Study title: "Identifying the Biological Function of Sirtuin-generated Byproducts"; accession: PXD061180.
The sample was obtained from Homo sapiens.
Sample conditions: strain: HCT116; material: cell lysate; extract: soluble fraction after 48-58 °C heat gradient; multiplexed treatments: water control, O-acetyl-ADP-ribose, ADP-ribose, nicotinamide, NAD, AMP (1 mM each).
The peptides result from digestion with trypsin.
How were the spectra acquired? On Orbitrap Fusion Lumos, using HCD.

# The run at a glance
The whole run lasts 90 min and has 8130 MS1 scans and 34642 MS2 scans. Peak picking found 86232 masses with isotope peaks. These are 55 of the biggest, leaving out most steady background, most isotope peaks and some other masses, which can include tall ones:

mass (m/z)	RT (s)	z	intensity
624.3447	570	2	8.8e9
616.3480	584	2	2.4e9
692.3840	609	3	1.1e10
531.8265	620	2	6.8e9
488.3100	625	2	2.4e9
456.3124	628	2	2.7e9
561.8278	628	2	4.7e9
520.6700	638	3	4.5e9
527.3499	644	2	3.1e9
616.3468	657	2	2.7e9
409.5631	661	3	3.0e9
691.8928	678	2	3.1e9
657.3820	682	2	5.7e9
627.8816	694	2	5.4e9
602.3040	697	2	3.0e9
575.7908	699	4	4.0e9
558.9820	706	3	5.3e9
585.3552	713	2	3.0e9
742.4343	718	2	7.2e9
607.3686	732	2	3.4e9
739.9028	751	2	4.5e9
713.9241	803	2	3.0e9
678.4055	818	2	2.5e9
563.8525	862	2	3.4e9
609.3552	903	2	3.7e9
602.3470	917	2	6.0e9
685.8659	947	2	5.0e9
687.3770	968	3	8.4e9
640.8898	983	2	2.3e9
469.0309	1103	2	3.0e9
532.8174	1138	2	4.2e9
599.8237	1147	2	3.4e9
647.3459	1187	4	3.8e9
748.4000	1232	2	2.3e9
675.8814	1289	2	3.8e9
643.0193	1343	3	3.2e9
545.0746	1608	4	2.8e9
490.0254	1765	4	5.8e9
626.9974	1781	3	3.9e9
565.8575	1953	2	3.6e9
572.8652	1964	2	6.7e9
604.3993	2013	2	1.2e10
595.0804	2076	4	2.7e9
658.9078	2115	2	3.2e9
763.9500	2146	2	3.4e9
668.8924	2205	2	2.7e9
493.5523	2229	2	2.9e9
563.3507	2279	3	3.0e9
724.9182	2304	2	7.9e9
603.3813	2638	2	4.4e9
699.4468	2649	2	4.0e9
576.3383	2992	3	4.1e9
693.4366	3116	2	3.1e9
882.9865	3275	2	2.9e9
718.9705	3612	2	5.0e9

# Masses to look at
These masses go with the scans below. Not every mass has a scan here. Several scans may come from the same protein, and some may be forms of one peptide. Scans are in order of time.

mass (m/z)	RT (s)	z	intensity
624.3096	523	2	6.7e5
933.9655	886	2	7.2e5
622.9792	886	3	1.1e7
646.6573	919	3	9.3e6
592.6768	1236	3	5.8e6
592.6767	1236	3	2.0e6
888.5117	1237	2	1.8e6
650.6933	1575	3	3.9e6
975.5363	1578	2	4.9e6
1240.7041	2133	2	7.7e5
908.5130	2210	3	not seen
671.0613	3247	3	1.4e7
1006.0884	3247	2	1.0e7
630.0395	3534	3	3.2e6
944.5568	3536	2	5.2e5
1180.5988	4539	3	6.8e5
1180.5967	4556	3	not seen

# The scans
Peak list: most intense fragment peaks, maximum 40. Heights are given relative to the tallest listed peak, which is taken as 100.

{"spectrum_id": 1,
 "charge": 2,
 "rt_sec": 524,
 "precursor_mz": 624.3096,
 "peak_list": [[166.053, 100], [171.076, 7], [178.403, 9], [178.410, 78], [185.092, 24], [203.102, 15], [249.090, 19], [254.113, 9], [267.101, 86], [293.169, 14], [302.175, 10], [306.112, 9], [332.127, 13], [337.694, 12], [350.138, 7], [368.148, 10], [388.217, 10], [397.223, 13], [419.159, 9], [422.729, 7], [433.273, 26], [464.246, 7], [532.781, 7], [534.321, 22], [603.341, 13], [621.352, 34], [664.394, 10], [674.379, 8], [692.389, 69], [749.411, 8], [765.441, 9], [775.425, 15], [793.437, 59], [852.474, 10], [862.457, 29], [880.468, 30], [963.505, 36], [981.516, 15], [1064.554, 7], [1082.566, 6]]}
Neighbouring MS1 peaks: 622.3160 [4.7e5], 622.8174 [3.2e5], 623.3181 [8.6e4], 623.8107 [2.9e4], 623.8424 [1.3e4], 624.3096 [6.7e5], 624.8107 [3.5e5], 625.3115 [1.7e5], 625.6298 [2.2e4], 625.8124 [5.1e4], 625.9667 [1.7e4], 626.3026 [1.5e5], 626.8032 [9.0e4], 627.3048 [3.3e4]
Assignments: 166.05 [y1], 267.10 [y2], 368.15 [y3], 433.27 [b1], 534.32 [b2], 621.35 [b3], 692.39 [b4], 793.44 [b5], 880.47 [b6], 981.52 [b7], 1082.57 [b8], 203.10 [y2-CH4SO], 249.09 [y2-H2O], 350.14 [y3-H2O], 603.34 [b3-H2O], 674.38 [b4-H2O], 775.43 [b5-H2O], 862.46 [b6-H2O], 963.51 [b7-H2O], 1064.55 [b8-H2O], 664.39 [a4], 765.44 [a5], 852.47 [a6]
Best candidate: [TMTpro]-QTSATSTTM[Oxidation], probability 99%
From: Host cell factor 1 (HCFC1, P51610)

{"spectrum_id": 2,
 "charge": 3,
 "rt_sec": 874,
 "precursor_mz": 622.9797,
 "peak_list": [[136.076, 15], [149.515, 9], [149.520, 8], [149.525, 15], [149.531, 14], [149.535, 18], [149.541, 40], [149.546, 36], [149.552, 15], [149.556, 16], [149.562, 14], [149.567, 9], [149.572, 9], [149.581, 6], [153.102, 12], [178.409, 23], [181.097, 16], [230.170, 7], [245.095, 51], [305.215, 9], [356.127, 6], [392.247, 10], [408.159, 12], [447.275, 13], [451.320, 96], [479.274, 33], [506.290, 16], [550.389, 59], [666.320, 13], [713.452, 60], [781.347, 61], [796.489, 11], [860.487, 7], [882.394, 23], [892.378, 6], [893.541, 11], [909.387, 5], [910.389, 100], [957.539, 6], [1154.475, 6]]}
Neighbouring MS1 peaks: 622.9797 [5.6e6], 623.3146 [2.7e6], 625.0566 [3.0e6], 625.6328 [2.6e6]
Assignments: 451.32 [y1], 550.39 [y2], 713.45 [y3], 860.49 [y4], 957.54 [y5], 479.27 [y5++], 392.25 [b1], 506.29 [b2], 666.32 [b3], 781.35 [b4], 910.39 [b5], 1154.48 [b7], 796.49 [y4-CH4SO], 893.54 [y5-CH4SO], 447.28 [y5-CH4SO++], 892.38 [b5-H2O], 882.39 [a5], 245.10 [int. PM[Oxidation]], 408.16 [int. PM[Oxidation]Y], 136.08 [imm. Y], 305.22 [cleaved tag]
Best candidate: [TMTpro]-SNC[Carbamidomethyl]DEPM[Oxidation]YVK[TMTpro], probability 99%
From: Small ribosomal subunit protein eS12 (RPS12, P25398)

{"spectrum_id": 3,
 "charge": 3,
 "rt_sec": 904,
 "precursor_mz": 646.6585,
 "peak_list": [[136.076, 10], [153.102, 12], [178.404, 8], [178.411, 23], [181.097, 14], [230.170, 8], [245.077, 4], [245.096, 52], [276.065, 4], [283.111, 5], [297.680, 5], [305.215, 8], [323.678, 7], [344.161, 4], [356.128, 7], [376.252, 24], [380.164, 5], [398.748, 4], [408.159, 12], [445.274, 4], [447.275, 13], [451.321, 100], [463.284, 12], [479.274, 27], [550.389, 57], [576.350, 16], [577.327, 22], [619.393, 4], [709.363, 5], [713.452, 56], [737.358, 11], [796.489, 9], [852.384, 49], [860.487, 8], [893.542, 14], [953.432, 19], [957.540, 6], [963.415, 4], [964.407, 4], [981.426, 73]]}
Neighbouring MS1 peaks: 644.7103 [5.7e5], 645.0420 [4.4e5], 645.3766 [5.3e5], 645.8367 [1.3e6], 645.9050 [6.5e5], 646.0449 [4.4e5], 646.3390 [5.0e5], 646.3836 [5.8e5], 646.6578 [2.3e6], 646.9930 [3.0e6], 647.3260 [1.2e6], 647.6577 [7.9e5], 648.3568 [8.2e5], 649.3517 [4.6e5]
Against scan 2, this peptide measures about 71.04 Da heavier. The peaks in common include that scan's y1, y2, y3, y4, y5 and y5++. Shifted by that mass: that scan's b1 to 463.28 (b2 here), b2 to 577.33 (b3 here), b3 to 737.36 (b4 here), b4 to 852.38 (b5 here), b5 to 981.43 (b6 here).
Assignments: 451.32 [y1], 550.39 [y2], 713.45 [y3], 860.49 [y4], 957.54 [y5], 479.27 [y5++], 376.25 [b1], 463.28 [b2], 577.33 [b3], 737.36 [b4], 852.38 [b5], 981.43 [b6], 796.49 [y4-CH4SO], 893.54 [y5-CH4SO], 447.28 [y5-CH4SO++], 445.27 [b2-H2O], 963.42 [b6-H2O], 964.41 [b6-NH3], 709.36 [a4], 953.43 [a6], 245.08 [int. DE], 245.10 [int. PM[Oxidation]], 276.07 [int. C[Carbamidomethyl]D], 408.16 [int. PM[Oxidation]Y], 136.08 [imm. Y], 305.22 [cleaved tag]
Best candidate: [TMTpro]-ASNC[Carbamidomethyl]DEPM[Oxidation]YVK[TMTpro], probability 99%
From: Small ribosomal subunit protein eS12 (RPS12, P25398)

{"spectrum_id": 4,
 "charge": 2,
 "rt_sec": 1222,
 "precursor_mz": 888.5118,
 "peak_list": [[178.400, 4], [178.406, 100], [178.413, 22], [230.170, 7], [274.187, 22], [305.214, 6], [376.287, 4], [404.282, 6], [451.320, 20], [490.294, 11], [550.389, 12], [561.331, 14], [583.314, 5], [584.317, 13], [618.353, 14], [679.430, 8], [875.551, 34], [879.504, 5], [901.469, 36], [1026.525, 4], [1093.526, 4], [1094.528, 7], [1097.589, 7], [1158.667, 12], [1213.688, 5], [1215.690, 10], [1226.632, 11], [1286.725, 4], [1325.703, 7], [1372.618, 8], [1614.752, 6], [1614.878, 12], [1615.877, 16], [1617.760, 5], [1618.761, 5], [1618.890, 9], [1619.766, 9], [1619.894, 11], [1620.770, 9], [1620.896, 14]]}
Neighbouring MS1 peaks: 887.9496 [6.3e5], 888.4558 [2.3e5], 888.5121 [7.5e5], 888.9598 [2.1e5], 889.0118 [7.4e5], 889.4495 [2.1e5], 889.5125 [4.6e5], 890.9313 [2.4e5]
Assignments: 451.32 [y1], 550.39 [y2], 679.43 [y3], 875.55 [y5], 1158.67 [y8], 1215.69 [y9], 1286.73 [y10], 490.29 [b3], 561.33 [b4], 618.35 [b5], 901.47 [b8], 1097.59 [b10], 1226.63 [b11], 1325.70 [b12], 879.50 [prec-H2O++], 305.21 [cleaved tag]
Best candidate: [TMTpro]-GGAAGPGEPVEVK[TMTpro], probability 99%
From: Uncharacterized protein C6orf132 (C6orf132, Q5T0Z8)

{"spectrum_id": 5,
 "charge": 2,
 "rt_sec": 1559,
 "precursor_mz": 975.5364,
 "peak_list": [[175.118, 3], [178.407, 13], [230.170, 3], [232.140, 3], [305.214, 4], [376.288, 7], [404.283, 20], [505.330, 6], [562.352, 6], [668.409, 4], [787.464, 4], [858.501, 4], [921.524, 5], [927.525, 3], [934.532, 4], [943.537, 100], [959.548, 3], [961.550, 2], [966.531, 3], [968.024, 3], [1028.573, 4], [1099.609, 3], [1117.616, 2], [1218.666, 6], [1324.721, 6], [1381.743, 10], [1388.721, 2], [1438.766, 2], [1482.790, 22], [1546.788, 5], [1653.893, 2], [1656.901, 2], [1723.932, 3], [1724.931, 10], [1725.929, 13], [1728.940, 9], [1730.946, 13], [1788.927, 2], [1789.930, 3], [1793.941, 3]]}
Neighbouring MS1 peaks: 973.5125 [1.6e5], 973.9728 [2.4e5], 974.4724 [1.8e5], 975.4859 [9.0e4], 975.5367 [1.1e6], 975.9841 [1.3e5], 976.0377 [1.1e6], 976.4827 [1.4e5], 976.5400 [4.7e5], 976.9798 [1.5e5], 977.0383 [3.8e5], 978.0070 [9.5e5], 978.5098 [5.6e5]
Assignments: 175.12 [y1], 1388.72 [y13], 1546.79 [y15], 404.28 [b1], 505.33 [b2], 562.35 [b3], 787.46 [b5], 858.50 [b6], 959.55 [b7], 1117.62 [b9], 1218.67 [b10], 668.41 [y6-CH4SO], 927.53 [y9-CH4SO], 1028.57 [y10-CH4SO], 1324.72 [y13-CH4SO], 1381.74 [y14-CH4SO], 1482.79 [y15-CH4SO], 1099.61 [b9-H2O], 376.29 [a1], 943.54 [prec-CH4SO++], 966.53 [prec-H2O++], 305.21 [cleaved tag]
Best candidate: [TMTpro]-VTGPQATTGTPLVTM[Oxidation]R, probability 98%
From: Host cell factor 1 (HCFC1, P51610)

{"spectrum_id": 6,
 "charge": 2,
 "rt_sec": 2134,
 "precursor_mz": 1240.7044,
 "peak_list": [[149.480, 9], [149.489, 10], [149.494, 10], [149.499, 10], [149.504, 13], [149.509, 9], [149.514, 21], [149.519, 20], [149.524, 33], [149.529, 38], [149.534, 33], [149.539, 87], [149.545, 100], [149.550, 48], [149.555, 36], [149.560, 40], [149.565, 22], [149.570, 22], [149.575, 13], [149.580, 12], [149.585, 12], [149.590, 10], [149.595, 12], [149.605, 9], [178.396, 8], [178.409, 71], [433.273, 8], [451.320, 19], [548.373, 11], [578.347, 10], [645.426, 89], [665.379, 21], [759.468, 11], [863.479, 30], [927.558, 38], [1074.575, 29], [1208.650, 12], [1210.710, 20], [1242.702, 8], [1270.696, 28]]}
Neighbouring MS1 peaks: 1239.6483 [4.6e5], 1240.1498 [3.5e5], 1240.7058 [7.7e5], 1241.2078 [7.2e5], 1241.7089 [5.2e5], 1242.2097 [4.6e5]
Assignments: 451.32 [y1], 548.37 [y2], 645.43 [y3], 759.47 [y4], 927.56 [y6], 1210.71 [y9], 578.35 [b3], 665.38 [b4], 863.48 [b6], 1074.58 [b8], 1270.70 [b10], 1242.70 [a10]
Best candidate: [TMTpro]-TATSPTPNPVPSVPANPPK[TMTpro], probability 99%
From: Host cell factor 1 (HCFC1, P51610)

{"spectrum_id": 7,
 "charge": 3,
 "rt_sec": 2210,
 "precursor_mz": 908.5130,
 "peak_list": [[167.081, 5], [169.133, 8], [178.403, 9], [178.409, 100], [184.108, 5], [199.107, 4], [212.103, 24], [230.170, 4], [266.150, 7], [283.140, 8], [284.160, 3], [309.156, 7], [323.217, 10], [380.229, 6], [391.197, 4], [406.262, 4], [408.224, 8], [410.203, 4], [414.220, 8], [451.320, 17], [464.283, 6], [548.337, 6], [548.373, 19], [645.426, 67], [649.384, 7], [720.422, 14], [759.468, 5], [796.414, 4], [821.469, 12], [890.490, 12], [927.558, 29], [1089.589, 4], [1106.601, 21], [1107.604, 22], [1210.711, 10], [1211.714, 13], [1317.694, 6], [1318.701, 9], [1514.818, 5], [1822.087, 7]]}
Against scan 6, this peptide measures about 243.12 Da heavier. Recurring here: that scan's y1, y2, y3, y4, y6 and y9. Shifted by that mass: scan 6's b3 to 821.47 (b6 here), b6 to 1106.60 (b9 here), b8 to 1317.69 (b11 here).
Assignments: 451.32 [y1], 548.37 [y2], 645.43 [y3], 323.22 [y3++], 759.47 [y4], 927.56 [y6], 464.28 [y6++], 1210.71 [y9], 406.26 [b1], 548.34 [b3], 649.38 [b4], 720.42 [b5], 821.47 [b6], 1106.60 [b9], 1317.69 [b11], 890.49 [b7-H2O], 184.11 [int. PN-CO], 199.11 [int. PT], 212.10 [int. PN], 266.15 [int. VPS-H2O], 283.14 [int. PAN], 284.16 [int. VPS], 309.16 [int. PNP], 408.22 [int. PNPV], 410.20 [int. PTPN], 1107.60 [b9 isotope], 1211.71 [y9 isotope], 1318.70 [b11 isotope]
Best candidate: [TMTpro]-TAATATSPTPNPVPSVPANPPK[TMTpro], probability 99%
From: Host cell factor 1 (HCFC1, P51610)

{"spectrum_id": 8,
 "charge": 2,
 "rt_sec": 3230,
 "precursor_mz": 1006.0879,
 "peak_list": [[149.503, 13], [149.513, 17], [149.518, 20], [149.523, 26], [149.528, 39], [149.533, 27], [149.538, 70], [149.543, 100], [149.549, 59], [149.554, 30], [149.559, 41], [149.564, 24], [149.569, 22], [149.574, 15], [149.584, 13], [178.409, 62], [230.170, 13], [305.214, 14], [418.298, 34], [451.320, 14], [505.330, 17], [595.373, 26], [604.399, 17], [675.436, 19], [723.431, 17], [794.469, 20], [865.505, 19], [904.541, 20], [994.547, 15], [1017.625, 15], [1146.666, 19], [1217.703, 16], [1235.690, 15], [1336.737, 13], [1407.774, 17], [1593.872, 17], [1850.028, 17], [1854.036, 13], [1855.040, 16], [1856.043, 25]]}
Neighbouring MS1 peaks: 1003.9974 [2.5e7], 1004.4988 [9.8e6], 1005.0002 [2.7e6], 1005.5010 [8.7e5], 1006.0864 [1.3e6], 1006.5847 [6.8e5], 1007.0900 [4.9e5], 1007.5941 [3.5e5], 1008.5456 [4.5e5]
Assignments: 451.32 [y1], 595.37 [y3], 723.43 [y4], 794.47 [y5], 865.51 [y6], 994.55 [y7], 1235.69 [y10], 1336.74 [y11], 1407.77 [y12], 1593.87 [y14], 418.30 [b1], 505.33 [b2], 604.40 [b3], 675.44 [b4], 904.54 [b7], 1017.63 [b8], 1146.67 [b9], 1217.70 [b10], 305.21 [cleaved tag]
Best candidate: [TMTpro]-ISVATGALEAAQGSK[TMTpro], probability 99%
From: Host cell factor 1 (HCFC1, P51610)

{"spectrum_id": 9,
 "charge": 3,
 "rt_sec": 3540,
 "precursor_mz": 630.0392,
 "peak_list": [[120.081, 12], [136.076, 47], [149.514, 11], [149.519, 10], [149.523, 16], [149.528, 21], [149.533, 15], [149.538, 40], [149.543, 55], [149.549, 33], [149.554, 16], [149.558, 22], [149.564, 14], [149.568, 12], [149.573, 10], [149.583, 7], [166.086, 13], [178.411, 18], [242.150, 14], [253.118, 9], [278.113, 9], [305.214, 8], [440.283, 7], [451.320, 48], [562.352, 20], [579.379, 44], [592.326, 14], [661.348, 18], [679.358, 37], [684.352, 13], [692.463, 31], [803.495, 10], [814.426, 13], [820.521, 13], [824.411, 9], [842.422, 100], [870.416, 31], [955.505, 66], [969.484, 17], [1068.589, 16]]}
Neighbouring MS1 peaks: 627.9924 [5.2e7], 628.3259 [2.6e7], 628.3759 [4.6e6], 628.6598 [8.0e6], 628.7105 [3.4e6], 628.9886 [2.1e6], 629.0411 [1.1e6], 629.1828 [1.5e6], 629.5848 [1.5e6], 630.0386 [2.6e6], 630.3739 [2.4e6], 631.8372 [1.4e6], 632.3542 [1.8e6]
Assignments: 451.32 [y1], 579.38 [y2], 692.46 [y3], 820.52 [y4], 592.33 [b3], 679.36 [b4], 842.42 [b5], 955.51 [b6], 1068.59 [b7], 562.35 [y2-NH3], 803.50 [y4-NH3], 661.35 [b4-H2O], 824.41 [b5-H2O], 814.43 [a5], 242.15 [int. LQ], 136.08 [imm. Y], 305.21 [cleaved tag]
Best candidate: [TMTpro]-TADSYLLQLQK[TMTpro], probability 99%
From: Host cell factor 1 (HCFC1, P51610)

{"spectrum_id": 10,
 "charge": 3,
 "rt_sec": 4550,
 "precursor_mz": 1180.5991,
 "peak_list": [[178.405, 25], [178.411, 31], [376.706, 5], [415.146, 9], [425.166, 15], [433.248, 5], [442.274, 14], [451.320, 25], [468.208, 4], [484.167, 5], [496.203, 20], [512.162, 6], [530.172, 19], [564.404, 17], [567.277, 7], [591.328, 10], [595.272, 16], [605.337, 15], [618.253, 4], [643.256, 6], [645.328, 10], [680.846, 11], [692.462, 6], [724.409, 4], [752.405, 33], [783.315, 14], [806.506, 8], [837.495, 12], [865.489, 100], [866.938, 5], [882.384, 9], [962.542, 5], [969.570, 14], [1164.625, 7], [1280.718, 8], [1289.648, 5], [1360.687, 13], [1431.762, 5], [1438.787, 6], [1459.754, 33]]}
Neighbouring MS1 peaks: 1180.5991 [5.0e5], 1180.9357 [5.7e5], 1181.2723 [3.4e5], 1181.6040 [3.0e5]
Assignments: 451.32 [y1], 564.40 [y2], 692.46 [y3], 806.51 [y4], 969.57 [y5], 591.33 [y7++], 1280.72 [y8], 1438.79 [y10], 442.27 [b1], 605.34 [b2], 752.41 [b3], 376.71 [b3++], 865.49 [b4], 433.25 [b4++], 962.54 [b5], 1289.65 [b8], 645.33 [b8++], 1360.69 [b9], 680.85 [b9++], 1459.75 [b10], 1164.63 [y7-NH3], 724.41 [a3], 837.50 [a4], 1431.76 [a10], 415.15 [int. PSDD], 425.17 [int. PPDD], 496.20 [int. PPDDA], 530.17 [int. PSDDD], 595.27 [int. PPDDAV], 618.25 [int. PDYNQ], 643.26 [int. PSDDDL]
Best candidate: [TMTpro]-HYFLPPDDAVPSDDDLGTVPDYNQLK[TMTpro], probability 99%
From: Host cell factor 1 (HCFC1, P51610)

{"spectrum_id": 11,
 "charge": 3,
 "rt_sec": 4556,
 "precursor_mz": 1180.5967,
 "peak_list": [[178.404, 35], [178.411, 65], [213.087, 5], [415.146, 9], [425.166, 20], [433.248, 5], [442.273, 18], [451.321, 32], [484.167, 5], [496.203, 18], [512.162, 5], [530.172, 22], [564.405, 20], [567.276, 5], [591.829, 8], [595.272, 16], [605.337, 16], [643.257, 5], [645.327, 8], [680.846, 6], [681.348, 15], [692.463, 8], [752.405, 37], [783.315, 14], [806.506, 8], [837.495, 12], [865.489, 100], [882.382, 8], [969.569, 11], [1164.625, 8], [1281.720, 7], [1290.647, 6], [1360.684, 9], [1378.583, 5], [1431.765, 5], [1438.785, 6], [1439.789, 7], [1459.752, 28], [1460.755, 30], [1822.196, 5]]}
Same precursor as scan 10 and at about the same time. Shared peaks include that scan's b9++, b10, y1, y2, y3, y4, y5 and y10.
Assignments: 451.32 [y1], 564.41 [y2], 692.46 [y3], 806.51 [y4], 969.57 [y5], 1438.79 [y10], 442.27 [b1], 605.34 [b2], 752.41 [b3], 865.49 [b4], 433.25 [b4++], 645.33 [b8++], 1360.68 [b9], 680.85 [b9++], 1459.75 [b10], 1164.63 [y7-NH3], 837.50 [a4], 1431.77 [a10], 213.09 [int. PD], 415.15 [int. PSDD], 425.17 [int. PPDD], 496.20 [int. PPDDA], 530.17 [int. PSDDD], 595.27 [int. PPDDAV], 643.26 [int. PSDDDL], 1439.79 [y10 isotope], 1460.76 [b10 isotope]
Best candidate: [TMTpro]-HYFLPPDDAVPSDDDLGTVPDYNQLK[TMTpro], probability 99%
From: Host cell factor 1 (HCFC1, P51610)

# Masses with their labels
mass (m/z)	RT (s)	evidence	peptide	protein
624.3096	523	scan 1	[TMTpro]-QTSATSTTM[Oxidation]	HCFC1
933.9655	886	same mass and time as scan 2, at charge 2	[TMTpro]-SNC[Carbamidomethyl]DEPM[Oxidation]YVK[TMTpro]	RPS12
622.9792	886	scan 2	[TMTpro]-SNC[Carbamidomethyl]DEPM[Oxidation]YVK[TMTpro]	RPS12
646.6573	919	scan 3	[TMTpro]-ASNC[Carbamidomethyl]DEPM[Oxidation]YVK[TMTpro]	RPS12
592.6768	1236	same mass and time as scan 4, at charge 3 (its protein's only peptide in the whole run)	[TMTpro]-GGAAGPGEPVEVK[TMTpro]	C6orf132 (rests on one peptide)
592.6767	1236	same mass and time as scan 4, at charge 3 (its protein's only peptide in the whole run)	[TMTpro]-GGAAGPGEPVEVK[TMTpro]	C6orf132 (rests on one peptide)
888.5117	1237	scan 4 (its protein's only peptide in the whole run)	[TMTpro]-GGAAGPGEPVEVK[TMTpro]	C6orf132 (rests on one peptide)
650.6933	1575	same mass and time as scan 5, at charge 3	[TMTpro]-VTGPQATTGTPLVTM[Oxidation]R	HCFC1
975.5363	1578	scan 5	[TMTpro]-VTGPQATTGTPLVTM[Oxidation]R	HCFC1
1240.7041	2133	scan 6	[TMTpro]-TATSPTPNPVPSVPANPPK[TMTpro]	HCFC1
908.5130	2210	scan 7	[TMTpro]-TAATATSPTPNPVPSVPANPPK[TMTpro]	HCFC1
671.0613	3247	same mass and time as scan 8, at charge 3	[TMTpro]-ISVATGALEAAQGSK[TMTpro]	HCFC1
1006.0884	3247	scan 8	[TMTpro]-ISVATGALEAAQGSK[TMTpro]	HCFC1
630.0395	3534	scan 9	[TMTpro]-TADSYLLQLQK[TMTpro]	HCFC1
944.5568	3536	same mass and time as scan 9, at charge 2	[TMTpro]-TADSYLLQLQK[TMTpro]	HCFC1
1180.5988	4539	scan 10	[TMTpro]-HYFLPPDDAVPSDDDLGTVPDYNQLK[TMTpro]	HCFC1
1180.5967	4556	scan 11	[TMTpro]-HYFLPPDDAVPSDDDLGTVPDYNQLK[TMTpro]	HCFC1

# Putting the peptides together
- Scans 1, 5, 6, 7, 8, 9, 10 and 11: 7 peptides of Host cell factor 1 (HCFC1, P51610). These scans cover residues 389-399, 405-426, 489-504, 1149-1163, 1170-1178 and 1827-1852 of its 2035 residues.
- Scans 2 and 3: 2 peptides of Small ribosomal subunit protein eS12 (RPS12, P25398). These scans cover residues 53-63 of its 132 residues.